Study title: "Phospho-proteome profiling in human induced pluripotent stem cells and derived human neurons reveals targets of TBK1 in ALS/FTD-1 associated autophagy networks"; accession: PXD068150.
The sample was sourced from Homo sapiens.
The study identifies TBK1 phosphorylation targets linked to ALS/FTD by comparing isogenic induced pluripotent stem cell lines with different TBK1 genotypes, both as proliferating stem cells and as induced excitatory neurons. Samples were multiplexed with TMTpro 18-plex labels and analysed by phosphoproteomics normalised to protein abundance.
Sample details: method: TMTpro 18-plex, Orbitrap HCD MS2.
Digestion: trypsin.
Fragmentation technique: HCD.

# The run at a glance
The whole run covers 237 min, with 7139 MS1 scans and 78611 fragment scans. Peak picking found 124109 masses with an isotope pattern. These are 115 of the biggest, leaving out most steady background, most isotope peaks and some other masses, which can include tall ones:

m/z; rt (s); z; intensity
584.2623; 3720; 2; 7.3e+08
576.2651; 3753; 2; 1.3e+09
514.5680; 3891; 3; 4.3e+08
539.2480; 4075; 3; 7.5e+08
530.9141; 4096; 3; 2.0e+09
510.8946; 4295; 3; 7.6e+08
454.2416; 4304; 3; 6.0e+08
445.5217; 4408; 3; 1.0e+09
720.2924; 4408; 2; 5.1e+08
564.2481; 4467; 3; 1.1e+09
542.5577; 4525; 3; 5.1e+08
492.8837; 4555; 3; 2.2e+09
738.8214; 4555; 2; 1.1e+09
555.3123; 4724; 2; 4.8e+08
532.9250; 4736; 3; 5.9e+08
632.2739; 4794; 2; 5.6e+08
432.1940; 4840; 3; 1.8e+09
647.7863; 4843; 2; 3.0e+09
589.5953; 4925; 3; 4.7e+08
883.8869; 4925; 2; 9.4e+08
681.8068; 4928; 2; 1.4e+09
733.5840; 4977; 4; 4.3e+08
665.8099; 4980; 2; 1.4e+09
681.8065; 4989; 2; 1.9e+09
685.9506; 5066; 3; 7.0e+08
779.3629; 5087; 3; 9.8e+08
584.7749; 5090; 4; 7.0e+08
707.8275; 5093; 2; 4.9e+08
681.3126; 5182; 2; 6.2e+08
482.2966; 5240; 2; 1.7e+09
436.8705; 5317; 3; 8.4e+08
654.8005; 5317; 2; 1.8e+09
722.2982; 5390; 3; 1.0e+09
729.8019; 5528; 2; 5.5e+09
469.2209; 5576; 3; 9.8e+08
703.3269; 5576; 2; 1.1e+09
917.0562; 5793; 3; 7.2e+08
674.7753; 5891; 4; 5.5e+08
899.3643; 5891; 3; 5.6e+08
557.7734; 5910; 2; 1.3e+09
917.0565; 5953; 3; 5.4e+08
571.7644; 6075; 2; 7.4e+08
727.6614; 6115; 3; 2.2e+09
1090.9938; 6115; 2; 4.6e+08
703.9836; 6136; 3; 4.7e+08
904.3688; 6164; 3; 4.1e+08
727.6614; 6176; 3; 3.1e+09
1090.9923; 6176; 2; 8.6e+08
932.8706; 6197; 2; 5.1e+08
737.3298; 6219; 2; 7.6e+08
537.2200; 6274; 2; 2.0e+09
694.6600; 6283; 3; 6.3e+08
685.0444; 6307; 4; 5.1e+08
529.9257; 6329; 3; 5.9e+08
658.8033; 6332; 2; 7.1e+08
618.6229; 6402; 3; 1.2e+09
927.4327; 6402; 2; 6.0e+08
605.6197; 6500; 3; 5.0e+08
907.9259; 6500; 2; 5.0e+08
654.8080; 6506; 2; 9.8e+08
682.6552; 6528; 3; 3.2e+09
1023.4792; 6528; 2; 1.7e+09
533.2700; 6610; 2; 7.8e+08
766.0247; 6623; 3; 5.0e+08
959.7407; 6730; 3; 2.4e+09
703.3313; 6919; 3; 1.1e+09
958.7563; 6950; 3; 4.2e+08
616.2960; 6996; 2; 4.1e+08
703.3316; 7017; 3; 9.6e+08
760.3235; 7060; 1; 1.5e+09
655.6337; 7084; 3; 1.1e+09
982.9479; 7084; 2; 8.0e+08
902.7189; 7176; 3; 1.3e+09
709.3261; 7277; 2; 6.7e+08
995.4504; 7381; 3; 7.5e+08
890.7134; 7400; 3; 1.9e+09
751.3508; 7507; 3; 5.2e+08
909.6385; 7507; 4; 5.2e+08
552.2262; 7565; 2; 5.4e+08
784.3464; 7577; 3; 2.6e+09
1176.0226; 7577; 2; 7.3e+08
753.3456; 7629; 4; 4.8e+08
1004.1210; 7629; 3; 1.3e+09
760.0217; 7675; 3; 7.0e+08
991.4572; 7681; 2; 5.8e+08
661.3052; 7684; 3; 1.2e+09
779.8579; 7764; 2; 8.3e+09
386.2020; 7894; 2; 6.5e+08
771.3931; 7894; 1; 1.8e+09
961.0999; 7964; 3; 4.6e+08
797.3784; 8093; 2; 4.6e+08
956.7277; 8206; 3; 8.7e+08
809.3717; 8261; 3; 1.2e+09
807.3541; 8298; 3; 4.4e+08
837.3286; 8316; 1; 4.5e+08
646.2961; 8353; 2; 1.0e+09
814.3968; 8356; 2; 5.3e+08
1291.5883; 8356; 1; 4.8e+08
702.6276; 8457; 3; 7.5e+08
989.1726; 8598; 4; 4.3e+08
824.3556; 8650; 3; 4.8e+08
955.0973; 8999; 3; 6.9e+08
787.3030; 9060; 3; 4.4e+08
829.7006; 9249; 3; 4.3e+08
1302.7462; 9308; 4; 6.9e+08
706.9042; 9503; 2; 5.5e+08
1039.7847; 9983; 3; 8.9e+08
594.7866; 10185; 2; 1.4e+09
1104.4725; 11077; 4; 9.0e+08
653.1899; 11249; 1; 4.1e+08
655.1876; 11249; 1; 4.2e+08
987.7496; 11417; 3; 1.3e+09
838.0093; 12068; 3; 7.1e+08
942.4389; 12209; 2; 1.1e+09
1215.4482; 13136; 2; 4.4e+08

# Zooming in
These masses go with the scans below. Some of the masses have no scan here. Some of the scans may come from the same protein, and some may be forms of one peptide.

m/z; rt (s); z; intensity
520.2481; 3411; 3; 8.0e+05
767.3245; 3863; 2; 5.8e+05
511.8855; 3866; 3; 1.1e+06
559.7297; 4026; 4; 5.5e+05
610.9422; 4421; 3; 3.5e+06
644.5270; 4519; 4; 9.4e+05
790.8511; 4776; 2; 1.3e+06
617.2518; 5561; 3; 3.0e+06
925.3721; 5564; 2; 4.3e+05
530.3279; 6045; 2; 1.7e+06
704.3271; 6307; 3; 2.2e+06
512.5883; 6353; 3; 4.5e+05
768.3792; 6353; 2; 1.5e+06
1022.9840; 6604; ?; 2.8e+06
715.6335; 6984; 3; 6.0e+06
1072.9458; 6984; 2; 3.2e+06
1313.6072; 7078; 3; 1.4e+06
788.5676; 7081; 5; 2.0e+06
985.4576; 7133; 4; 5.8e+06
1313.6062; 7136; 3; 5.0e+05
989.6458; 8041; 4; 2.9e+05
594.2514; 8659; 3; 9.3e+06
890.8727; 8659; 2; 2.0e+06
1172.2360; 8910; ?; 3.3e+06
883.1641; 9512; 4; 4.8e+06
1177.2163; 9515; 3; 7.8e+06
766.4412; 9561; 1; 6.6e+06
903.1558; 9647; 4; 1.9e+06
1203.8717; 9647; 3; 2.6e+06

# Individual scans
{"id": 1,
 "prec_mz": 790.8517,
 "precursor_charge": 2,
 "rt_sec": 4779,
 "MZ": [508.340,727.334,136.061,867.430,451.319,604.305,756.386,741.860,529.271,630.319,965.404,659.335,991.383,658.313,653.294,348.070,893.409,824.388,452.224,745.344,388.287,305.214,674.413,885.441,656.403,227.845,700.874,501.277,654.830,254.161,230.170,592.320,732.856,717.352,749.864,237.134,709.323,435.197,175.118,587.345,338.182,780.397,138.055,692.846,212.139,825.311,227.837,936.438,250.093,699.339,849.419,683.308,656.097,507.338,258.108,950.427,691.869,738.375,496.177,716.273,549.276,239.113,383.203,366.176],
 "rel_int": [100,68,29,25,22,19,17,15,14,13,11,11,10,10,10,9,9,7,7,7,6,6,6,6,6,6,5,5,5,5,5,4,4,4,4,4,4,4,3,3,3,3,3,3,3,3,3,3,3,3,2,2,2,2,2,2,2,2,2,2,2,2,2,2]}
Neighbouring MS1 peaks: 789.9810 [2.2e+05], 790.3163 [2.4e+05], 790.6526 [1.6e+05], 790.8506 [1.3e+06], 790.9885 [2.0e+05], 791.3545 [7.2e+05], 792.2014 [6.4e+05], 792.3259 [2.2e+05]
Proposed peptide: [TMTpro]-DEGTSAS[Phospho]PGGYR, probability 0.45
Matched peaks:
  175.12 y(1)+
  305.21 whole tag
  338.18 y(2)+
  435.20 y(4)-NH3+
  452.22 y(4)+
  716.27 y(6)+
  741.86 precursor-H3PO4++

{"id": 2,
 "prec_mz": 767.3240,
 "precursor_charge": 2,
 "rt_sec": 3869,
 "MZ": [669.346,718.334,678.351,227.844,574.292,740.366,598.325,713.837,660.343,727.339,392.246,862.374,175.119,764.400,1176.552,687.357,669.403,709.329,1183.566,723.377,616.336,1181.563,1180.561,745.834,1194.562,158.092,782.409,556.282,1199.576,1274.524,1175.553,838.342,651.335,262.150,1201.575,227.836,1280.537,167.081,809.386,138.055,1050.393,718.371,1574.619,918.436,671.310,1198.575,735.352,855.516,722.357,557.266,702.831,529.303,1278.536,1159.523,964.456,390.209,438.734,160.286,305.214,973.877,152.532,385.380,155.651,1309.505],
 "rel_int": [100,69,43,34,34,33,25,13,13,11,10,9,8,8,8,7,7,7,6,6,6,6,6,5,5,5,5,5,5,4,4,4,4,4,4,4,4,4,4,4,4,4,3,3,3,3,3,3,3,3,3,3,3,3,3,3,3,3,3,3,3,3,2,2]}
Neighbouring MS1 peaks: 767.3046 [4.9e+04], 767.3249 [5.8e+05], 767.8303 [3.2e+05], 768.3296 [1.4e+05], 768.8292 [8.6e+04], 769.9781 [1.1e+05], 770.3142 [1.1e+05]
Proposed peptide: [TMTpro]-SHS[Phospho]PS[Phospho]PSQSR, probability 0.98
Matched peaks:
  158.09 y(1)-NH3+
  175.12 y(1)+
  262.15 y(2)+
  305.21 whole tag
  390.21 y(3)+
  392.25 b(1)+
  529.30 b(2)+
  556.28 y(5)-H2O+
  557.27 y(5)-NH3+
  574.29 y(5)+
  598.33 b(3)-H3PO4+
  718.33 precursor-H3PO4++
  740.37 y(7)-H3PO4+
  838.34 y(7)+
  862.37 b(5)-H3PO4+

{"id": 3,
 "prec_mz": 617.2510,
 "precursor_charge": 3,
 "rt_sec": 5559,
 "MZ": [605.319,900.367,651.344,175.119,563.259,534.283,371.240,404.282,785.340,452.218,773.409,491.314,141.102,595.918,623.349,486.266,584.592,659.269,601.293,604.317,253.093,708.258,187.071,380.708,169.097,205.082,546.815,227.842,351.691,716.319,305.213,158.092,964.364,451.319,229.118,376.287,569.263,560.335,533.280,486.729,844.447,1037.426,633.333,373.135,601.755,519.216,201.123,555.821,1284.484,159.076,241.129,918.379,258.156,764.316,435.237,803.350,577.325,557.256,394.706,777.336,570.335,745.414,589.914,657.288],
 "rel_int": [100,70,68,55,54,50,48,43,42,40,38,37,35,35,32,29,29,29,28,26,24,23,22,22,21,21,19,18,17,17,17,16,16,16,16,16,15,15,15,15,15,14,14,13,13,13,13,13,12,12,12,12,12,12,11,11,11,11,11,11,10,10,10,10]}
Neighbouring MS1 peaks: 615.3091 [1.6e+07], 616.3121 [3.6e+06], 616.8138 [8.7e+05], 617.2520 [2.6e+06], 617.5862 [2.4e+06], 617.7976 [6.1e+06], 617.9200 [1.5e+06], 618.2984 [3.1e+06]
Proposed peptide: [TMTpro]-VSC[Carbamidomethyl]HDS[Phospho]DDDIM[Oxidation]R, probability 0.99
Matched peaks:
  158.09 y(1)-NH3+
  175.12 y(1)+
  258.16 y(2)-CH4SO+
  305.21 whole tag
  371.24 y(3)-CH4SO+
  376.29 a(1)+
  394.71 b(4)++
  404.28 b(1)+
  435.24 y(3)+
  452.22 b(5)++
  486.27 y(4)-CH4SO+
  486.73 b(6)-H3PO4++
  491.31 b(2)+
  584.59 precursor-H3PO4+++
  595.92 precursor-CH4SO+++
  601.29 y(5)-CH4SO+
  601.76 b(8)-H3PO4++
  623.35 a(3)+
  633.33 b(3)-H2O+
  651.34 b(3)+
  659.27 b(9)-H3PO4++
  708.26 b(9)++
  716.32 y(6)-CH4SO+
  964.36 y(8)-H3PO4+

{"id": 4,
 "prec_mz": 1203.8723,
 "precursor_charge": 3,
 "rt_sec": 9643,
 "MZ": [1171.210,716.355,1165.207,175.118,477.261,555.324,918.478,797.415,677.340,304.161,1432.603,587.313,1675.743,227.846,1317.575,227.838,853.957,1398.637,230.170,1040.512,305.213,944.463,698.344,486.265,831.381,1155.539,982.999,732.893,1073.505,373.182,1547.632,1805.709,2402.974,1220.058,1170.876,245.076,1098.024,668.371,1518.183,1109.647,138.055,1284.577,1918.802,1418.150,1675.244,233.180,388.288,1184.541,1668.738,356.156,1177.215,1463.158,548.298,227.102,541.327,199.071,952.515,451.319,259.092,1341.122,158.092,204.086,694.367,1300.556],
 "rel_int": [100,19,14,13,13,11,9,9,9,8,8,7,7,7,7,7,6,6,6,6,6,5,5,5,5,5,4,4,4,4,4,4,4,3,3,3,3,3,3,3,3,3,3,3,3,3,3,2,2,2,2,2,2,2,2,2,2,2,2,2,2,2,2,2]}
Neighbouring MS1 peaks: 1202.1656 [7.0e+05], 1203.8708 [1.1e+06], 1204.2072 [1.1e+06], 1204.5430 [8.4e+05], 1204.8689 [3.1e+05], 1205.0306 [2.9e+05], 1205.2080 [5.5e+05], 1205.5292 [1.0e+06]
Proposed peptide: [TMTpro]-GDAEK[TMTpro]PEEELEEDDDEELDETLS[Phospho]ER, probability 0.99
Matched peaks:
  158.09 y(1)-NH3+
  175.12 y(1)+
  227.10 int PE
  245.08 int ED
  259.09 int EE
  304.16 y(2)+
  305.21 whole tag
  373.18 y(3)-H3PO4+
  477.26 b(2)+
  486.27 y(4)-H3PO4+
  548.30 b(3)+
  555.32 b(5)++
  587.31 y(5)-H3PO4+
  668.37 b(7)++
  677.34 b(4)+
  716.36 y(6)-H3PO4+
  732.89 b(8)++
  797.42 b(9)++
  831.38 y(7)-H3PO4+
  853.96 b(10)++
  918.48 b(11)++
  944.46 y(8)-H3PO4+
  983.00 b(12)++
  1040.51 b(13)++
  1073.51 y(9)-H3PO4+
  1098.02 b(14)++
  1109.65 b(5)+
  1155.54 b(15)++
  1171.21 precursor-H3PO4+++
  1220.06 b(16)++
  1284.58 b(17)++
  1317.58 y(11)-H3PO4+
  1341.12 b(18)++
  1398.64 b(19)++
  1418.15 y(21)-H3PO4++
  1432.60 y(12)-H3PO4+
  1463.16 b(20)++
  1518.18 y(23)-H3PO4++
  1547.63 y(13)-H3PO4+
  1805.71 y(15)-H3PO4+
  1918.80 y(16)-H3PO4+
  2402.97 y(20)-H3PO4+

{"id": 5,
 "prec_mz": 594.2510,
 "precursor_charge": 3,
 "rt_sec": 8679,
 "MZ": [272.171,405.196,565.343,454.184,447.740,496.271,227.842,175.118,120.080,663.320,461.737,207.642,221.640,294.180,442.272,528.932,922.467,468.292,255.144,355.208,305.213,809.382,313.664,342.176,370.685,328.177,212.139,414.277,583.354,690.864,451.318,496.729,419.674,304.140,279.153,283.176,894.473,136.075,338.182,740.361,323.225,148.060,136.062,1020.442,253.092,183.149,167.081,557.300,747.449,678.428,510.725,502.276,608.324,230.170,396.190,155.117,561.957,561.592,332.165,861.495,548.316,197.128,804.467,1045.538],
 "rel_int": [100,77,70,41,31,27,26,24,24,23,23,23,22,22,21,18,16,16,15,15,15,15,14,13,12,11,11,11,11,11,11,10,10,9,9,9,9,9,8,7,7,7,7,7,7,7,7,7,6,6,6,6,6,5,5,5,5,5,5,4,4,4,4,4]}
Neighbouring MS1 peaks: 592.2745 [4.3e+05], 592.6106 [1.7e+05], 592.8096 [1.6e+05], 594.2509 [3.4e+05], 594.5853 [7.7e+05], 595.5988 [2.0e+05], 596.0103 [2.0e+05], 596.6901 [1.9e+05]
Proposed peptide: [TMTpro]-HDS[Phospho]GGS[Phospho]LPLT[Phospho]PR, probability 0.99
Matched peaks:
  175.12 y(1)+
  221.64 b(1)++
  255.14 y(2)-NH3+
  272.17 y(2)+
  279.15 b(2)++
  283.18 y(5)-H3PO4++
  305.21 whole tag
  313.66 b(3)-H3PO4++
  332.17 y(5)++
  342.18 b(4)-H3PO4++
  355.21 y(3)-H3PO4+
  370.69 b(5)-H3PO4++
  414.28 a(1)+
  419.67 b(5)++
  442.27 b(1)+
  454.18 b(6)-H3PO4++
  468.29 y(4)-H3PO4+
  510.73 b(7)-H3PO4++
  557.30 b(2)+
  561.59 precursor-H3PO4+++
  565.34 y(5)-H3PO4+
  663.32 y(5)+
  678.43 y(6)-H3PO4+
  740.36 b(5)-H3PO4+
  1020.44 b(7)-H3PO4+

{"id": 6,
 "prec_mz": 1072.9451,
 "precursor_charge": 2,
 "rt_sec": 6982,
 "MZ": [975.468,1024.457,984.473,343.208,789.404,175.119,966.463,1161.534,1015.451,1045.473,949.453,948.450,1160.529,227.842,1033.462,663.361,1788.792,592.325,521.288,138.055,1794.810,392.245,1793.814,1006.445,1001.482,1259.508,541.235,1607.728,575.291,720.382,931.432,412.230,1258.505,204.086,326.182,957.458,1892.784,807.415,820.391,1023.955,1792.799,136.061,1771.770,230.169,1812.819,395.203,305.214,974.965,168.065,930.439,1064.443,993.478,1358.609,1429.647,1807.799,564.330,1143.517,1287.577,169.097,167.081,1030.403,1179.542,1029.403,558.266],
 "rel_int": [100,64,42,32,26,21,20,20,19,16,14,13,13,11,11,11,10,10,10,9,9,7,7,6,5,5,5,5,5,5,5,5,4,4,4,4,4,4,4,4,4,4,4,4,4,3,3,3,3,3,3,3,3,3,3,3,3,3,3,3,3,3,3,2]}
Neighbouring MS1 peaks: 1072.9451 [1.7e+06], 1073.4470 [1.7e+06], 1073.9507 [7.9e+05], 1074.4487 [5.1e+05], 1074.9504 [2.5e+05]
Proposed peptide: [TMTpro]-SEAAGS[Phospho]PDQGSTYS[Phospho]PAR, probability 0.99
Matched peaks:
  175.12 y(1)+
  305.21 whole tag
  326.18 y(3)-NH3+
  343.21 y(3)+
  392.25 b(1)+
  412.23 y(4)-H3PO4+
  521.29 b(2)+
  564.33 a(3)+
  575.29 y(5)-H3PO4+
  592.33 b(3)+
  663.36 b(4)+
  720.38 b(5)+
  789.40 b(6)-H3PO4+
  820.39 y(8)-H3PO4+
  948.45 y(9)-H3PO4+
  949.45 y(9)-H3PO4+ iso1
  1001.48 b(8)-H3PO4+
  1023.96 precursor-H3PO4++
  1029.40 y(9)-NH3+
  1030.40 y(9)-NH3+ iso1
  1160.53 y(11)-H3PO4+
  1258.51 y(11)+
  1259.51 y(11)+ iso1

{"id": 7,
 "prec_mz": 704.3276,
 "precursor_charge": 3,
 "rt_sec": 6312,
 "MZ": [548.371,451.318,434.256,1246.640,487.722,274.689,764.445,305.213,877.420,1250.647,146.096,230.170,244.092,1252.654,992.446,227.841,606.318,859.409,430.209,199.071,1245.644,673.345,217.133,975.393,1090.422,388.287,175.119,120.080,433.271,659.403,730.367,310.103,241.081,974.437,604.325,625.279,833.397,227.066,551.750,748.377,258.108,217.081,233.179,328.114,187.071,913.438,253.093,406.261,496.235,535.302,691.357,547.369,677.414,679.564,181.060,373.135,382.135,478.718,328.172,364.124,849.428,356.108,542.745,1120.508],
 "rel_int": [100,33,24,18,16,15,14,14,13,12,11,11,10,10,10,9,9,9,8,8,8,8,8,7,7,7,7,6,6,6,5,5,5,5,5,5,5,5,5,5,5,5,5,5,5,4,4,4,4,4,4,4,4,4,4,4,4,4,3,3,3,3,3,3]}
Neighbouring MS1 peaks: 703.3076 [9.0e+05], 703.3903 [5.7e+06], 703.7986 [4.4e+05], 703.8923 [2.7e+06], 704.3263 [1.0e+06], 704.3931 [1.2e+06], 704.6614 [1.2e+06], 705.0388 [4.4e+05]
Proposed peptide: [TMTpro]-ETS[Phospho]SGEDQESEPK[TMTpro], probability 0.65; else [TMTpro]-ETSS[Phospho]GEDQESEPK[TMTpro], probability 0.30
The fragments leave the site open.
Matched peaks for the leading candidate:
  187.07 int GE
  199.07 int ES-H2O
  217.08 int ES
  244.09 int DQ
  258.11 int QE
  274.69 y(2)++
  305.21 whole tag
  373.14 int EDQ
  406.26 a(1)+
  434.26 b(1)+
  451.32 y(1)+
  535.30 b(2)+
  548.37 y(2)+
  604.33 b(3)-H3PO4+
  659.40 y(3)-H2O+
  677.41 y(3)+
  691.36 b(4)-H3PO4+
  748.38 b(5)-H3PO4+
  764.45 y(4)+
  877.42 b(6)-H3PO4+
  975.39 b(6)+
  992.45 b(7)-H3PO4+
  1090.42 b(7)+
  1120.51 b(8)-H3PO4+

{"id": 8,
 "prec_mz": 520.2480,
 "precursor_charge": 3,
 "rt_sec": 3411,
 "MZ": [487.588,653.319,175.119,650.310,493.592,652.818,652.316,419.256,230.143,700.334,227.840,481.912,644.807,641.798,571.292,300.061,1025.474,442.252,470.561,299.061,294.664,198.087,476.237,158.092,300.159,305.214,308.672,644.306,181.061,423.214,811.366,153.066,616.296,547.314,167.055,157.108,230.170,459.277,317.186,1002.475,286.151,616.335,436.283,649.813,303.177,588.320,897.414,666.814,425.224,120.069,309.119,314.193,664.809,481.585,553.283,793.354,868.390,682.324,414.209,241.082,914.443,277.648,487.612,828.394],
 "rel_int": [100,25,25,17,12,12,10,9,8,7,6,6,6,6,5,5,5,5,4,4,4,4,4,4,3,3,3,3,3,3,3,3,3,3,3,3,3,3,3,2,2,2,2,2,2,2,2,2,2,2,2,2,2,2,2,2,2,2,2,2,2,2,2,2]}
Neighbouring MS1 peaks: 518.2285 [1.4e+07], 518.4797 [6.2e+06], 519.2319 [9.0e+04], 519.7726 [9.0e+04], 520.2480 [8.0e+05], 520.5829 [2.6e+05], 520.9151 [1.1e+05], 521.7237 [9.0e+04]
Proposed peptide: [TMTpro]-NQS[Phospho]QEEQRR, probability 0.99
Matched peaks:
  157.11 y(1)-H2O+
  158.09 y(1)-NH3+
  175.12 y(1)+
  230.14 y(3)++
  286.15 y(4)-NH3++
  294.66 y(4)++
  305.21 whole tag
  314.19 y(2)-NH3+
  414.21 y(6)-H2O++
  419.26 b(1)+
  423.21 y(6)++
  442.25 y(3)-NH3+
  459.28 y(3)+
  487.59 precursor-H3PO4+++
  547.31 b(2)+
  571.29 y(4)-NH3+
  588.32 y(4)+
  616.34 b(3)-H3PO4+
  700.33 y(5)-NH3+
  828.39 y(6)-NH3+
  914.44 y(7)-H3PO4+
  1002.48 b(6)-H3PO4+

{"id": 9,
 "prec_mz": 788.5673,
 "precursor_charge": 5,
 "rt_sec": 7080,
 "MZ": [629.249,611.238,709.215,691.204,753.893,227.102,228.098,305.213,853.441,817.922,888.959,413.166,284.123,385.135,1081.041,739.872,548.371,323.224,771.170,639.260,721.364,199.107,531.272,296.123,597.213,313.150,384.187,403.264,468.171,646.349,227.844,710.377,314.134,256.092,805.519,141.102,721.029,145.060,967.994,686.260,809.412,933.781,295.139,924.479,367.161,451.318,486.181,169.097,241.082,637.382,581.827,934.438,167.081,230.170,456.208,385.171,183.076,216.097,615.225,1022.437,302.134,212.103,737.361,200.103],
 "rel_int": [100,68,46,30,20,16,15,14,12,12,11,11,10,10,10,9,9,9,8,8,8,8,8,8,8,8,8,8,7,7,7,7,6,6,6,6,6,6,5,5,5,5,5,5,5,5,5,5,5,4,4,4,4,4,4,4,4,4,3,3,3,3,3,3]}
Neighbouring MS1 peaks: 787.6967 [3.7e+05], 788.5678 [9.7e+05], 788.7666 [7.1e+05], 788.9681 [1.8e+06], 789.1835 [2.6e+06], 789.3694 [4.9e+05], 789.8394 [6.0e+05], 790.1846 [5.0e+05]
Proposed peptide: [TMTpro]-TEAAPS[Phospho]QAPADEPEPESAAAQSQENQDTRPK[TMTpro], probability 0.85; else [TMTpro]-T[Phospho]EAAPSQAPADEPEPESAAAQSQENQDTRPK[TMTpro], probability 0.05
The fragments leave the site open.
Matched peaks for the leading candidate:
  284.12 int PAD
  296.12 int PES-H2O
  305.21 whole tag
  314.13 int PES
  385.17 int PESA
  403.26 y(4)++
  413.17 int PADE
  451.32 y(1)+
  456.21 int PESAA
  548.37 y(2)+
  581.83 y(7)++
  639.26 int PADEPE
  646.35 y(8)++
  710.38 y(9)++
  721.03 y(17)+++
  721.36 y(17)+++ iso1
  753.89 y(10)++
  805.52 y(4)+
  809.41 y(11)-NH3++
  817.92 y(11)++
  853.44 y(12)++
  888.96 y(13)++
  924.48 y(14)++
  933.78 y(23)+++
  967.99 y(15)++
  1081.04 y(17)++

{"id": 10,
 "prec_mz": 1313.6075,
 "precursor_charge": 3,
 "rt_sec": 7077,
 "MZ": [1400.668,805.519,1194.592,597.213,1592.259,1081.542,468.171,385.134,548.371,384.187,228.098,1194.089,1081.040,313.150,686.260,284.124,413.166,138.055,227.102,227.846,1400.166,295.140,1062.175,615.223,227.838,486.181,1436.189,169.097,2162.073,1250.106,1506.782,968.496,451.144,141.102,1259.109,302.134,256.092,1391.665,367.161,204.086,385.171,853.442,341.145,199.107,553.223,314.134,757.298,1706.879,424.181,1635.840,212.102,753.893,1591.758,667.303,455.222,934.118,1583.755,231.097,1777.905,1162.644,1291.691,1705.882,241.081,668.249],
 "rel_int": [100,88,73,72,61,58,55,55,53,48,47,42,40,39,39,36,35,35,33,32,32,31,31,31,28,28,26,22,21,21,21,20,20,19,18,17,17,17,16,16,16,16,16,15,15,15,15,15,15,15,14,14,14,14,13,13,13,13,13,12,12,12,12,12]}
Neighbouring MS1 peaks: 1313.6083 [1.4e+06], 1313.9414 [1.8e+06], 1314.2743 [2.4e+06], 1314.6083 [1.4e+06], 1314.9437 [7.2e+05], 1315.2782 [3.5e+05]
Same neutral mass as scan 9, in a different charge state and at about the same time. Shared peaks include that scan's y(2)+, y(4)+, y(10)++, y(12)++ and y(17)++.
Proposed peptide: [TMTpro]-TEAAPS[Phospho]QAPADEPEPESAAAQSQENQDTRPK[TMTpro], probability 0.50; else [TMTpro]-T[Phospho]EAAPSQAPADEPEPESAAAQSQENQDTRPK[TMTpro], probability 0.40
The fragments leave the site open.
Matched peaks for the leading candidate:
  284.12 int PAD
  314.13 int PES
  385.17 int PESA
  413.17 int PADE
  548.37 y(2)+
  753.89 y(10)++
  805.52 y(4)+
  853.44 y(12)++
  1081.04 y(17)++
  1081.54 y(17)++ iso1
  1162.64 y(7)+
  1194.09 y(19)++
  1194.59 y(19)++ iso1
  1250.11 y(20)-NH3++
  1291.69 y(8)+
  1391.67 y(23)-NH3++
  1400.17 y(23)++
  1400.67 y(23)++ iso1
  1506.78 y(10)+
  1705.88 y(12)+
  1706.88 y(12)+ iso1

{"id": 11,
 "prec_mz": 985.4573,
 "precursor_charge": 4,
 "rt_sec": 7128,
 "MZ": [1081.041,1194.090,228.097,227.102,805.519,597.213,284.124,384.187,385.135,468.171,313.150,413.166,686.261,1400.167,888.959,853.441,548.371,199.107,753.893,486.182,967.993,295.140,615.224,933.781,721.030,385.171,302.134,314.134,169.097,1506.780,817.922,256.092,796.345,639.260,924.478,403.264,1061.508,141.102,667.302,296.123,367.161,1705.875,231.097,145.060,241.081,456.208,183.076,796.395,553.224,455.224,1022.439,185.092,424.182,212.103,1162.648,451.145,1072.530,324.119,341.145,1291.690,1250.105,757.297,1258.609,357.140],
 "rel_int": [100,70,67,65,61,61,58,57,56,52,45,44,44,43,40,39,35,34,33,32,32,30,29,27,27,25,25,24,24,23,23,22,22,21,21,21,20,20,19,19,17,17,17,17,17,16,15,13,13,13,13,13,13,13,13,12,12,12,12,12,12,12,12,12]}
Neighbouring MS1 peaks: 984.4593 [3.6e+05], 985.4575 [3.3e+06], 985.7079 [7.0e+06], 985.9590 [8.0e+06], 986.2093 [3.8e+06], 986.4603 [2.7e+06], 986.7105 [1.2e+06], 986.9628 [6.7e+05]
The same neutral mass as scan 9, in a different charge state. A modification may sit on another residue here, which would move the fragments between the two sites. Shared peaks include scan 9's y(11)++, y(12)++, y(13)++, y(14)++, y(15)++, y(17)++, y(17)+++ and y(23)+++.
Proposed peptide: [TMTpro]-T[Phospho]EAAPSQAPADEPEPESAAAQSQENQDTRPK[TMTpro], probability 0.55; else [TMTpro]-TEAAPS[Phospho]QAPADEPEPESAAAQSQENQDTRPK[TMTpro], probability 0.35
The fragments leave the site open.
Matched peaks for the leading candidate:
  284.12 int PAD
  295.14 int PSQ-H2O
  296.12 int PES-H2O
  313.15 int PSQ
  314.13 int PES
  384.19 int APSQ
  385.17 int PESA
  403.26 y(4)++
  413.17 int PADE
  456.21 int PESAA
  548.37 y(2)+
  639.26 int PADEPE
  721.03 y(17)+++
  753.89 y(10)++
  796.40 y(19)+++
  805.52 y(4)+
  817.92 y(11)++
  853.44 y(12)++
  888.96 y(13)++
  924.48 y(14)++
  933.78 y(23)+++
  967.99 y(15)++
  1061.51 y(27)+++
  1072.53 y(17)-NH3++
  1081.04 y(17)++
  1162.65 y(7)+
  1194.09 y(19)++
  1250.11 y(20)-NH3++
  1258.61 y(20)++
  1291.69 y(8)+
  1400.17 y(23)++
  1506.78 y(10)+
  1705.88 y(12)+

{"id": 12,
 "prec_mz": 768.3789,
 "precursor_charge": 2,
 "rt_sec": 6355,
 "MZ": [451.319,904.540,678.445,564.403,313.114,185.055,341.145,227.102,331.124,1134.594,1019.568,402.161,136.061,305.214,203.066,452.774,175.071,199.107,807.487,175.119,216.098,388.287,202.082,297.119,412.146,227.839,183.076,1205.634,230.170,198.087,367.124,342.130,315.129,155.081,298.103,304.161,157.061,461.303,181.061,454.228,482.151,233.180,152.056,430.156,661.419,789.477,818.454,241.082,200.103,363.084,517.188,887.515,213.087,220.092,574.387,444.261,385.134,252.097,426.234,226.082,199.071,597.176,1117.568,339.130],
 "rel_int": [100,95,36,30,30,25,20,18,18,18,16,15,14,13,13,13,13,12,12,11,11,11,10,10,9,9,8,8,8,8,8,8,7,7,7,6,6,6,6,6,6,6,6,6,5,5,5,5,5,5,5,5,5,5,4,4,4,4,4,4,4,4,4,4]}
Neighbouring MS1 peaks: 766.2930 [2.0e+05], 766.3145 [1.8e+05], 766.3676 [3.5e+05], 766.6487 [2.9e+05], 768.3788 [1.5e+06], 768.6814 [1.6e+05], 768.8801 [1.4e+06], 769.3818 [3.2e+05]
Proposed peptide: DSQADDPENIK[TMTpro], probability 0.99
Matched peaks:
  175.07 a(2)+
  185.06 b(2)-H2O+
  198.09 int SQ-H2O
  199.11 int PE-CO
  200.10 int QA
  203.07 b(2)+
  213.09 int DP
  216.10 int SQ
  227.10 int PE
  305.21 whole tag
  313.11 b(3)-H2O+
  315.13 int QAD
  331.12 b(3)+
  341.15 int PEN
  342.13 int DPE
  385.13 b(4)-NH3+
  402.16 b(4)+
  430.16 int QADD
  444.26 y(5)-NH3++
  451.32 y(1)+
  452.77 y(5)++
  454.23 int PENI
  517.19 b(5)+
  564.40 y(2)+
  661.42 y(3)-NH3+
  678.45 y(3)+
  789.48 y(4)-H2O+
  807.49 y(4)+
  887.52 y(5)-NH3+
  904.54 y(5)+
  1019.57 y(6)+
  1117.57 y(7)-NH3+
  1134.59 y(7)+
  1205.63 y(8)+

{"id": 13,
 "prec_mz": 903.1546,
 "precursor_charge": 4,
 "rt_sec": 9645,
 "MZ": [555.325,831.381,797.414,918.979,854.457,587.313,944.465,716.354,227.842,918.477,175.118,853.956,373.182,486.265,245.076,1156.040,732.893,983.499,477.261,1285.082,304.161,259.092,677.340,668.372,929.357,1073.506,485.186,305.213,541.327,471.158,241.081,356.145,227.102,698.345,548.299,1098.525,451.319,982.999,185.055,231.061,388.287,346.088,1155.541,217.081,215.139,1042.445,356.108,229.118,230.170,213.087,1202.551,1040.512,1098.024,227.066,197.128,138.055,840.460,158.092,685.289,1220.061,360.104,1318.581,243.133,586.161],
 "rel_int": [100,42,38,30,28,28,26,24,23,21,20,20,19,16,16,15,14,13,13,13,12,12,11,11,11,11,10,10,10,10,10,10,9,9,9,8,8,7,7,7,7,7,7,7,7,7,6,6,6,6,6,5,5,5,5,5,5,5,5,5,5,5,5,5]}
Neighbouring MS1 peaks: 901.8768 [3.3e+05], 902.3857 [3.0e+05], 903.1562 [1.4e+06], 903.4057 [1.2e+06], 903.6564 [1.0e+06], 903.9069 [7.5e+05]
Same neutral mass as scan 4, in a different charge state and at about the same time. The peaks in common include scan 4's b(11)++, b(12)++, b(13)++, b(14)++, b(15)++, b(16)++, y(1)+ and y(2)+.
Proposed peptide: [TMTpro]-GDAEK[TMTpro]PEEELEEDDDEELDETLS[Phospho]ER, probability 0.99
Matched peaks:
  158.09 y(1)-NH3+
  175.12 y(1)+
  197.13 int TL-H2O
  215.14 int TL
  217.08 int ED-CO
  227.07 int ED-H2O
  227.10 int PE
  229.12 int LD
  231.06 int DD
  241.08 int EE-H2O
  243.13 int EL
  245.08 int ED
  259.09 int EE
  304.16 y(2)+
  305.21 whole tag
  346.09 int DDD
  356.15 int PEE
  360.10 int EDD
  373.18 y(3)-H3PO4+
  471.16 y(3)+
  477.26 b(2)+
  485.19 int PEEE
  486.27 y(4)-H3PO4+
  548.30 b(3)+
  555.33 b(5)++
  587.31 y(5)-H3PO4+
  668.37 b(7)++
  677.34 b(4)+
  685.29 y(5)+
  716.35 y(6)-H3PO4+
  732.89 b(8)++
  797.41 b(9)++
  831.38 y(7)-H3PO4+
  853.96 b(10)++
  854.46 b(10)++ iso1
  918.48 b(11)++
  918.98 b(11)++ iso1
  929.36 y(7)+
  944.47 y(8)-H3PO4+
  983.00 b(12)++
  983.50 b(12)++ iso1
  1040.51 b(13)++
  1042.45 y(8)+
  1073.51 y(9)-H3PO4+
  1098.02 b(14)++
  1098.53 b(14)++ iso1
  1155.54 b(15)++
  1156.04 b(15)++ iso1
  1202.55 y(10)-H3PO4+
  1220.06 b(16)++

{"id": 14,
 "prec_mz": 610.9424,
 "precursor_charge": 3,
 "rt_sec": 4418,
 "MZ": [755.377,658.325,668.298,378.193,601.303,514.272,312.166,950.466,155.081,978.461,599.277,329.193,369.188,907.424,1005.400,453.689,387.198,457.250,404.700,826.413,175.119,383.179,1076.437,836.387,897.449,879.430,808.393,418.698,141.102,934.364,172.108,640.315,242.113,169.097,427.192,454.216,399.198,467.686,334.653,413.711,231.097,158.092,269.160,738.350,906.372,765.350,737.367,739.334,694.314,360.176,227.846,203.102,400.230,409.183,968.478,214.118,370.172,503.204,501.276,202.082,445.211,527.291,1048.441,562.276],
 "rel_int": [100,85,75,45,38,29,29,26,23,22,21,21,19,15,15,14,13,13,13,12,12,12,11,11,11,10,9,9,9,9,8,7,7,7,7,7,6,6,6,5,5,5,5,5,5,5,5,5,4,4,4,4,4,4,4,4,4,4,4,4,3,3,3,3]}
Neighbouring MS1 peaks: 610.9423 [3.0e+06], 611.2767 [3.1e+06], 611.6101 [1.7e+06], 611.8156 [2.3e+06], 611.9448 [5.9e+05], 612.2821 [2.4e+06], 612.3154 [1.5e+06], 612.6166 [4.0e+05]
Proposed peptide: no peptide assigned

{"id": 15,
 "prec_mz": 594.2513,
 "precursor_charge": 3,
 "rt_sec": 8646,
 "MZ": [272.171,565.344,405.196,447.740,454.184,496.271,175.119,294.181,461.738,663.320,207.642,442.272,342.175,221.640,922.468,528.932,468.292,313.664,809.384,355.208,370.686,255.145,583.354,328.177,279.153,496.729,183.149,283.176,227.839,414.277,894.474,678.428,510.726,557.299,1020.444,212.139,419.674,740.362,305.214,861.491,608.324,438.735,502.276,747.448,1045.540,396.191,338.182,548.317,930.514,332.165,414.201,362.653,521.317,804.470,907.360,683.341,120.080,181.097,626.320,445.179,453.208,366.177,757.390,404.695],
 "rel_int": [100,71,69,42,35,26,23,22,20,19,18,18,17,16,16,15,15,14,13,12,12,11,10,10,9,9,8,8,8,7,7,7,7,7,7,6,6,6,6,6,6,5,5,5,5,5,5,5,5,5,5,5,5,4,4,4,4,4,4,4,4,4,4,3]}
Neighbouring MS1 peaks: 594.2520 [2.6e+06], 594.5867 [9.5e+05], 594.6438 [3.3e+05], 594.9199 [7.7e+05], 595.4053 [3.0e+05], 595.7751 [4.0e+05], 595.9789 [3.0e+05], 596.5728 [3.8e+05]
Same precursor as scan 5. The peaks in common include scan 5's b(1)++, b(2)+, b(2)++, b(5)++, y(1)+, y(2)+, y(5)+ and y(5)++.
Proposed peptide: [TMTpro]-HDS[Phospho]GGS[Phospho]LPLT[Phospho]PR, probability 0.99
Matched peaks:
  175.12 y(1)+
  221.64 b(1)++
  255.15 y(2)-NH3+
  272.17 y(2)+
  279.15 b(2)++
  283.18 y(5)-H3PO4++
  305.21 whole tag
  313.66 b(3)-H3PO4++
  332.17 y(5)++
  342.18 b(4)-H3PO4++
  355.21 y(3)-H3PO4+
  362.65 b(3)++
  370.69 b(5)-H3PO4++
  414.28 a(1)+
  419.67 b(5)++
  442.27 b(1)+
  454.18 b(6)-H3PO4++
  468.29 y(4)-H3PO4+
  510.73 b(7)-H3PO4++
  557.30 b(2)+
  565.34 y(5)-H3PO4+
  626.32 b(3)-H3PO4+
  663.32 y(5)+
  678.43 y(6)-H3PO4+
  683.34 b(4)-H3PO4+
  740.36 b(5)-H3PO4+
  907.36 b(6)-H3PO4+
  1020.44 b(7)-H3PO4+

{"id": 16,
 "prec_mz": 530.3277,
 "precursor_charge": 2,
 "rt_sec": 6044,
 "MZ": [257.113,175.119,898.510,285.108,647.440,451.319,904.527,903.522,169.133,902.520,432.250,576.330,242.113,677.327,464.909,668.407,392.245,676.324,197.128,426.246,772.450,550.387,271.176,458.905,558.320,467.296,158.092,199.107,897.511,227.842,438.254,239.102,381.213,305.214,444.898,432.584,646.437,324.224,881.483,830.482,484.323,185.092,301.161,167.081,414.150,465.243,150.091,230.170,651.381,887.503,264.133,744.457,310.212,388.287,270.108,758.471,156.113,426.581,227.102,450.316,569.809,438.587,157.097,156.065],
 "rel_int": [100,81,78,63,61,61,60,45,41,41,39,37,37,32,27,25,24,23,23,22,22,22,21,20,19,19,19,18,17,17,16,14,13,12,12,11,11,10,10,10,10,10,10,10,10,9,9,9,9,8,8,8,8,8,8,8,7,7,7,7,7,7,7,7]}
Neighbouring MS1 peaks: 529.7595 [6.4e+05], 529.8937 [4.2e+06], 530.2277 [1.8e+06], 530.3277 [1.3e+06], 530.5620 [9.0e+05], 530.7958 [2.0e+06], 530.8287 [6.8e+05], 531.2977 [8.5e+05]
Proposed peptide: [TMTpro]-SPSPVLR, probability 0.90
Matched peaks:
  158.09 y(1)-NH3+
  175.12 y(1)+
  271.18 y(2)-NH3+
  305.21 whole tag
  392.25 b(1)+
  467.30 y(4)-NH3+
  484.32 y(4)+
  558.32 b(3)-H2O+
  576.33 b(3)+
  651.38 y(6)-NH3+
  668.41 y(6)+
  744.46 a(5)+
  772.45 b(5)+

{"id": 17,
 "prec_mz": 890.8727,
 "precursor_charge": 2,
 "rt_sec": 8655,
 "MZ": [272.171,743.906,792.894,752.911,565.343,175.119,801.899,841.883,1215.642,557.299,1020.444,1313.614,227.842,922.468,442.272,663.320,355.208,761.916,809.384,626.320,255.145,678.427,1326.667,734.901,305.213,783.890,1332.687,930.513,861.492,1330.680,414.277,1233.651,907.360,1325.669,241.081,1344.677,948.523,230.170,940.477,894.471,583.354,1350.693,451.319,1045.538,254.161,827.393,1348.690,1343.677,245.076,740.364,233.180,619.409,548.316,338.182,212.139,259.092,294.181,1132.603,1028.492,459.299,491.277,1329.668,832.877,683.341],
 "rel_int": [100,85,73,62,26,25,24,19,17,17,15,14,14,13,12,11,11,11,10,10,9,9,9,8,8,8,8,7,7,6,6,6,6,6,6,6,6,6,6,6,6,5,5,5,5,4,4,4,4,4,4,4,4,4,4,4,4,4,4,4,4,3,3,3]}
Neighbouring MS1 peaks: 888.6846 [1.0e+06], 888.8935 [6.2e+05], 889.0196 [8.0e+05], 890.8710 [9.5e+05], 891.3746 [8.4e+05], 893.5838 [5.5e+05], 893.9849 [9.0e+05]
The same neutral mass as scan 5, at another charge and at about the same time. Shared peaks include that scan's b(1)+, b(2)+, y(1)+, y(2)+ and y(5)+.
Proposed peptide: [TMTpro]-HDS[Phospho]GGS[Phospho]LPLT[Phospho]PR, probability 0.98
Matched peaks:
  175.12 y(1)+
  254.16 y(2)-H2O+
  255.15 y(2)-NH3+
  272.17 y(2)+
  305.21 whole tag
  355.21 y(3)-H3PO4+
  414.28 a(1)+
  442.27 b(1)+
  557.30 b(2)+
  565.34 y(5)-H3PO4+
  626.32 b(3)-H3PO4+
  663.32 y(5)+
  678.43 y(6)-H3PO4+
  683.34 b(4)-H3PO4+
  740.36 b(5)-H3PO4+
  841.88 precursor-H3PO4++
  907.36 b(6)-H3PO4+
  1020.44 b(7)-H3PO4+

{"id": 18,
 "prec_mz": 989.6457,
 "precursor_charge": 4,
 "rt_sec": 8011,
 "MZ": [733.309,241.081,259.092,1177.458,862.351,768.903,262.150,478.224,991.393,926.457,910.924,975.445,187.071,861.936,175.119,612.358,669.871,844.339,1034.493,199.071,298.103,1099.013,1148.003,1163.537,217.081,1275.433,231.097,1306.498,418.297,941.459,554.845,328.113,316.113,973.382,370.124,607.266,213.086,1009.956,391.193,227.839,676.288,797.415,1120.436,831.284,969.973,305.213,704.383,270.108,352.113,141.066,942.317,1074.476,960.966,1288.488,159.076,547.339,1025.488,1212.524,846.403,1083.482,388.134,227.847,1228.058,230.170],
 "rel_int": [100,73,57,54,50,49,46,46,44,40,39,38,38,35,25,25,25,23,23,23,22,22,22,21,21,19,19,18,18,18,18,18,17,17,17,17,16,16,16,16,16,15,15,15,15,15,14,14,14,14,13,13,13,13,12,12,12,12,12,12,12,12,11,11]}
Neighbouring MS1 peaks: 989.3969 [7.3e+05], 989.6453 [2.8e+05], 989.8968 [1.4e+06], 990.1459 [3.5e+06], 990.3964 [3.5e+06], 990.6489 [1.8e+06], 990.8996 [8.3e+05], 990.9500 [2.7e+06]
Proposed peptide: no confident match

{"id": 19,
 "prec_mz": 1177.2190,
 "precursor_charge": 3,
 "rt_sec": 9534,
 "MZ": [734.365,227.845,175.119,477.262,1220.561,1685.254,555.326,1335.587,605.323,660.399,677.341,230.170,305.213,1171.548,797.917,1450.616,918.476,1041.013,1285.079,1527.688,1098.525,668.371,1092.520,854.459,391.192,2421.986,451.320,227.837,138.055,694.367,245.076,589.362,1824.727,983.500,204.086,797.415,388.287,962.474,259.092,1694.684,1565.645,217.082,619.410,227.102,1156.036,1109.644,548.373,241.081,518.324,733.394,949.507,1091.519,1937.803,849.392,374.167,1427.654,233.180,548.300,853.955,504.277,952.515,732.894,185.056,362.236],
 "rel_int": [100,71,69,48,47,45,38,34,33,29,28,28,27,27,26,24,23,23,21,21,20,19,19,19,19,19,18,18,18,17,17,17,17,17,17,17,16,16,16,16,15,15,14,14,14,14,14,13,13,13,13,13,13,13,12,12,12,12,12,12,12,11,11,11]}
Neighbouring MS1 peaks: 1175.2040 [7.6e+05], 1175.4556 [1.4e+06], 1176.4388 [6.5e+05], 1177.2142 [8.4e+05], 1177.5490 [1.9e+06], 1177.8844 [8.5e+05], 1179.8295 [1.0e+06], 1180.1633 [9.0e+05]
Compared with scan 13, the neutral mass is about 79.95 Da lighter. The peaks in common include that scan's b(4)+, b(5)++, b(7)++, b(8)++, b(9)++, b(10)++, b(11)++ and y(1)+. Shifted by that mass: that scan's y(5)+ to 605.32, y(7)+ to 849.39, y(8)+ to 962.47.
Proposed peptide: [TMTpro]-GDAEK[TMTpro]PEEELEEDDDEELDETLSER, probability 0.99
Matched peaks:
  175.12 y(1)+
  217.08 int SE
  227.10 int PE
  241.08 int EE-H2O
  245.08 int ED
  259.09 int EE
  305.21 whole tag
  362.24 b(1)+
  374.17 y(3)-NH3+
  391.19 y(3)+
  477.26 b(2)+
  504.28 y(4)+
  548.30 b(3)+
  555.33 b(5)++
  605.32 y(5)+
  668.37 b(7)++
  677.34 b(4)+
  732.89 b(8)++
  733.39 b(8)++ iso1
  734.37 y(6)+
  797.42 b(9)++
  797.92 b(9)++ iso1
  849.39 y(7)+
  853.96 b(10)++
  854.46 b(10)++ iso1
  918.48 b(11)++
  962.47 y(8)+
  1091.52 y(9)+
  1109.64 b(5)+
  1220.56 y(10)+
  1335.59 y(11)+
  1450.62 y(12)+
  1565.65 y(13)+
  1694.68 y(14)+

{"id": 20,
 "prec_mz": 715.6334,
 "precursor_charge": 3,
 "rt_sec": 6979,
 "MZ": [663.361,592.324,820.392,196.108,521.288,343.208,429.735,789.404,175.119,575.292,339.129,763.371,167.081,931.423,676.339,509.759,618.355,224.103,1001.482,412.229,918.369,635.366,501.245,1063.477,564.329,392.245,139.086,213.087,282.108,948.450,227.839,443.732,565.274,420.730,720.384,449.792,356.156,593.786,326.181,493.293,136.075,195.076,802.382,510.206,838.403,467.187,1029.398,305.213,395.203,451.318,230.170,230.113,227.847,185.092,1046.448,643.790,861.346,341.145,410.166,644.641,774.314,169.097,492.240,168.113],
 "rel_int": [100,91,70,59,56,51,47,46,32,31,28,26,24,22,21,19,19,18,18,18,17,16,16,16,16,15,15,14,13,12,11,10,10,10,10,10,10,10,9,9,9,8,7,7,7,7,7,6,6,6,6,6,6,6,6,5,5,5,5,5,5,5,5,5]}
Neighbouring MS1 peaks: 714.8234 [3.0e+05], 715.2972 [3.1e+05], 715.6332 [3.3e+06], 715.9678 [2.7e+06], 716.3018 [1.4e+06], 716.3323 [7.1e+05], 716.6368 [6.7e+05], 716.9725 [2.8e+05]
The same neutral mass as scan 6, in a different charge state and at about the same time. Shared peaks include that scan's b(1)+, b(2)+, b(3)+, b(4)+, b(5)+, y(1)+ and y(3)+.
Proposed peptide: [TMTpro]-SEAAGS[Phospho]PDQGSTYS[Phospho]PAR, probability 0.99
Matched peaks:
  136.08 Imm-Y
  169.10 int PA
  175.12 y(1)+
  185.09 int PD-CO
  213.09 int PD
  305.21 whole tag
  326.18 y(3)-NH3+
  341.15 int PDQ
  343.21 y(3)+
  392.25 b(1)+
  412.23 y(4)-H3PO4+
  493.29 a(2)+
  510.21 y(4)+
  521.29 b(2)+
  564.33 a(3)+
  575.29 y(5)-H3PO4+
  592.32 b(3)+
  635.37 a(4)+
  663.36 b(4)+
  676.34 y(6)-H3PO4+
  720.38 b(5)+
  763.37 y(7)-H3PO4+
  774.31 y(6)+
  789.40 b(6)-H3PO4+
  820.39 y(8)-H3PO4+
  861.35 y(7)+
  918.37 y(8)+
  948.45 y(9)-H3PO4+
  1001.48 b(8)-H3PO4+
  1029.40 y(9)-NH3+
  1063.48 y(10)-H3PO4+

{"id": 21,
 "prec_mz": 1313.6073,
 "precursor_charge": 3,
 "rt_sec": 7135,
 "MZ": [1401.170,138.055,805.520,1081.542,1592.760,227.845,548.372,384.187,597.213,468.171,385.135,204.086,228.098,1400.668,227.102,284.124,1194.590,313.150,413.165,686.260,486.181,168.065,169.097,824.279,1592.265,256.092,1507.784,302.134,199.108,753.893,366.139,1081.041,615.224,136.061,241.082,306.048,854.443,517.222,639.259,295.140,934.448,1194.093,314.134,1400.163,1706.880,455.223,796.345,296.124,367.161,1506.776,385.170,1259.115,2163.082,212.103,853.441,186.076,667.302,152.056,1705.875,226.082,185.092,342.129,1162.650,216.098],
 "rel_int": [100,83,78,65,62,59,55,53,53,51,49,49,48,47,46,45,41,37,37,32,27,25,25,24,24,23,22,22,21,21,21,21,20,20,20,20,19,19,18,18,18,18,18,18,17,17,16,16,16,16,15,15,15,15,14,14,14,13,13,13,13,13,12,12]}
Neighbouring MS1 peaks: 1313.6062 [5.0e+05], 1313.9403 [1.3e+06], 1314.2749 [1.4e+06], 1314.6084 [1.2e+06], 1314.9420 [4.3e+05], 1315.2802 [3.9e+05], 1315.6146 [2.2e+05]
Same neutral mass as scan 9, in a different charge state. The peaks in common include that scan's y(2)+, y(4)+, y(10)++, y(12)++ and y(17)++.
Proposed peptide: [TMTpro]-TEAAPS[Phospho]QAPADEPEPESAAAQSQENQDTRPK[TMTpro], probability 0.60; else [TMTpro]-T[Phospho]EAAPSQAPADEPEPESAAAQSQENQDTRPK[TMTpro], probability 0.15
The fragments leave the site open.
Matched peaks for the leading candidate:
  548.37 y(2)+
  753.89 y(10)++
  805.52 y(4)+
  853.44 y(12)++
  1081.04 y(17)++
  1162.65 y(7)+
  1194.09 y(19)++
  1194.59 y(19)++ iso1
  1400.16 y(23)++
  1400.67 y(23)++ iso1
  1401.17 y(23)++ iso2
  1506.78 y(10)+
  1507.78 y(10)+ iso1
  1705.88 y(12)+
  1706.88 y(12)+ iso1

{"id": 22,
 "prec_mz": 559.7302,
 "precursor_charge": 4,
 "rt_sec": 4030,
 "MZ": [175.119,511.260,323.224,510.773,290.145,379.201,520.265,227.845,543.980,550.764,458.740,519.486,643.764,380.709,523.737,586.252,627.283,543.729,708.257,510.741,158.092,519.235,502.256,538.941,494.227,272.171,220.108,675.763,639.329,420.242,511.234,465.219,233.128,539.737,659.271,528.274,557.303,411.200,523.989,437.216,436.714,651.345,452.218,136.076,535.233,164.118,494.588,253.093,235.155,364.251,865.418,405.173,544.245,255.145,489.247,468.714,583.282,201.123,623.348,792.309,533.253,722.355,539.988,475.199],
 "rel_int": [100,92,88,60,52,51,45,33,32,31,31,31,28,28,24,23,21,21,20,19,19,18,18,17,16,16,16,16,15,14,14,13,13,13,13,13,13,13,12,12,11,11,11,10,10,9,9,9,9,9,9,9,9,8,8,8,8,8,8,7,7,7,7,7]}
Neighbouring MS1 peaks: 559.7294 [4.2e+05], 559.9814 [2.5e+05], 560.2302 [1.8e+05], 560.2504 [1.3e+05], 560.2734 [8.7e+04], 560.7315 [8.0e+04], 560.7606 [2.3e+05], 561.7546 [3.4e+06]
Proposed peptide: [TMTpro]-VSC[Carbamidomethyl]HDS[Phospho]DDDIM[Oxidation]RN[Deamidated]DR, probability 0.30
Matched peaks:
  158.09 y(1)-NH3+
  175.12 y(1)+
  290.15 y(2)+
  379.20 y(6)-CH4SO++
  405.17 y(3)+
  411.20 y(6)++
  436.71 y(7)-CH4SO++
  437.22 y(7)-CH4SO++ iso1
  452.22 b(5)++
  468.71 y(7)++
  535.23 precursor-H3PO4++++
  543.73 precursor-CH4SO++++
  543.98 precursor-CH4SO++++ iso1
  544.25 y(4)-NH3+
  623.35 a(3)+
  651.35 b(3)+
  659.27 b(9)-H3PO4++
  675.76 y(11)-H3PO4++
  708.26 b(9)++

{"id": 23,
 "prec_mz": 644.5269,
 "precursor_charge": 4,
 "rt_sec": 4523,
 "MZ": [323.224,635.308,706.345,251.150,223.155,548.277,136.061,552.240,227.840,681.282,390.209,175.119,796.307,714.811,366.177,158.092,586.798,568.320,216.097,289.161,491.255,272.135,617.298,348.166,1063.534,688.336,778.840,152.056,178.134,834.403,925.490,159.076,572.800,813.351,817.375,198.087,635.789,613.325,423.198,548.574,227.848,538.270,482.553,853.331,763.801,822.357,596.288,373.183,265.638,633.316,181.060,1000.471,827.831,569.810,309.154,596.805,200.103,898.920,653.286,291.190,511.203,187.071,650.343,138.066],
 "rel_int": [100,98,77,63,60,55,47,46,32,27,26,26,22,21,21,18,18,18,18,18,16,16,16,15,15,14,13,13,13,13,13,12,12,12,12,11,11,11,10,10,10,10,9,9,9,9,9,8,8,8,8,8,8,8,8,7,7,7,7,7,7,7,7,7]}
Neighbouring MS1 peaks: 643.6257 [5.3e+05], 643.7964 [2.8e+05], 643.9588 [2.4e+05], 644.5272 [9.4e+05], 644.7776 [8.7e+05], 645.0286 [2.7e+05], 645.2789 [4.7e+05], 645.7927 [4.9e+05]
Proposed peptide: [TMTpro]-HLDGEEDGS[Phospho]SDQSQASGTTGGR, probability 0.45; else [TMTpro]-HLDGEEDGSS[Phospho]DQSQASGTTGGR, probability 0.45
The fragments leave the site open.
Matched peaks for the leading candidate:
  158.09 y(1)-NH3+
  175.12 y(1)+
  198.09 int ASG-H2O
  216.10 int ASG
  265.64 y(6)-H2O++
  272.14 y(3)-NH3+
  289.16 y(3)+
  309.15 y(7)-H2O++
  373.18 y(4)-NH3+
  390.21 y(4)+
  491.26 y(5)+
  548.28 y(6)+
  617.30 y(7)-H2O+
  635.31 y(7)+
  688.34 y(8)-H2O+
  706.35 y(8)+
  714.81 b(11)-H3PO4++
  763.80 b(11)++
  778.84 b(12)-H3PO4++
  817.38 y(9)-NH3+
  822.36 b(13)-H3PO4++
  827.83 b(12)++
  834.40 y(9)+

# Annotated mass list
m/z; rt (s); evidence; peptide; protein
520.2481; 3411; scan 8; [TMTpro]-NQS[Phospho]QEEQRR; EIF4G3
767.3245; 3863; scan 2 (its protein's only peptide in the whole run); [TMTpro]-SHS[Phospho]PS[Phospho]PSQSR; CLASRP (rests on one peptide)
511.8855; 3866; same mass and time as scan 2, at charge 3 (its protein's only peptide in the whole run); [TMTpro]-SHS[Phospho]PS[Phospho]PSQSR; CLASRP (rests on one peptide)
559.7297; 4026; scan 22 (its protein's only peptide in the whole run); [TMTpro]-VSC[Carbamidomethyl]HDS[Phospho]DDDIM[Oxidation]RN[Deamidated]DR (only a guess); NOL8, if the peptide is right (rests on one peptide)
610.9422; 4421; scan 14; not assigned; -
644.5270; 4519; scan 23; [TMTpro]-HLDGEEDGS[Phospho]SDQSQASGTTGGR (site uncertain); MAGED2
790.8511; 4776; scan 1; [TMTpro]-DEGTSAS[Phospho]PGGYR (only a guess); MYRIP, if the peptide is right
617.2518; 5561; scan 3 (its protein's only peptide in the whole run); [TMTpro]-VSC[Carbamidomethyl]HDS[Phospho]DDDIM[Oxidation]R; NOL8 (rests on one peptide)
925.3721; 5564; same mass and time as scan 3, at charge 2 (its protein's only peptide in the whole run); [TMTpro]-VSC[Carbamidomethyl]HDS[Phospho]DDDIM[Oxidation]R; NOL8 (rests on one peptide)
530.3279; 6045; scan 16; [TMTpro]-SPSPVLR; EIF4G3
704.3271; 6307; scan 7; [TMTpro]-ETS[Phospho]SGEDQESEPK[TMTpro] (site uncertain); MYRIP
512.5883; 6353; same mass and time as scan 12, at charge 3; DSQADDPENIK[TMTpro]; EIF4G3
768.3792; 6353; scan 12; DSQADDPENIK[TMTpro]; EIF4G3
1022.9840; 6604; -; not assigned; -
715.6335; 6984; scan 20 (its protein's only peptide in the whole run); [TMTpro]-SEAAGS[Phospho]PDQGSTYS[Phospho]PAR; CLCC1 (rests on one peptide)
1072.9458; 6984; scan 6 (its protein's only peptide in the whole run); [TMTpro]-SEAAGS[Phospho]PDQGSTYS[Phospho]PAR; CLCC1 (rests on one peptide)
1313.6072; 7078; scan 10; [TMTpro]-TEAAPS[Phospho]QAPADEPEPESAAAQSQENQDTRPK[TMTpro] (site uncertain); MAGED2
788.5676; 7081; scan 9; [TMTpro]-TEAAPS[Phospho]QAPADEPEPESAAAQSQENQDTRPK[TMTpro] (site uncertain); MAGED2
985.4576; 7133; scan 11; [TMTpro]-T[Phospho]EAAPSQAPADEPEPESAAAQSQENQDTRPK[TMTpro] (site uncertain); MAGED2
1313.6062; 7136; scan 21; [TMTpro]-TEAAPS[Phospho]QAPADEPEPESAAAQSQENQDTRPK[TMTpro] (uncertain); MAGED2, if the peptide is right
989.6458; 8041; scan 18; not assigned; -
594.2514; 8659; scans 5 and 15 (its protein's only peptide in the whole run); [TMTpro]-HDS[Phospho]GGS[Phospho]LPLT[Phospho]PR; HEXIM2 (rests on one peptide)
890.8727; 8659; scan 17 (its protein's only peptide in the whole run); [TMTpro]-HDS[Phospho]GGS[Phospho]LPLT[Phospho]PR; HEXIM2 (rests on one peptide)
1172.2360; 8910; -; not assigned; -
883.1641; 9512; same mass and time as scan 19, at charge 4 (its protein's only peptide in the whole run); [TMTpro]-GDAEK[TMTpro]PEEELEEDDDEELDETLSER; TOMM22 (rests on one peptide)
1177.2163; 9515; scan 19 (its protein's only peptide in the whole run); [TMTpro]-GDAEK[TMTpro]PEEELEEDDDEELDETLSER; TOMM22 (rests on one peptide)
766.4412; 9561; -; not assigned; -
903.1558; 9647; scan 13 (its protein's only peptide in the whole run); [TMTpro]-GDAEK[TMTpro]PEEELEEDDDEELDETLS[Phospho]ER; TOMM22 (rests on one peptide)
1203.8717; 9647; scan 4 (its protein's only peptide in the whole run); [TMTpro]-GDAEK[TMTpro]PEEELEEDDDEELDETLS[Phospho]ER; TOMM22 (rests on one peptide)

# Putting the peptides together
- Scans 8, 12 and 16: 3 peptides of Eukaryotic translation initiation factor 4 gamma 3 (EIF4G3, O43432). These scans cover residues 230-236, 740-750 and 1163-1171 of its 1585 residues.
- Scans 9, 10, 11 and 23: 2 peptides of Melanoma-associated antigen D2 (MAGED2, Q9UNF1). These scans cover residues 141-171 and 182-203 of its 606 residues. Scan 21 may belong here too.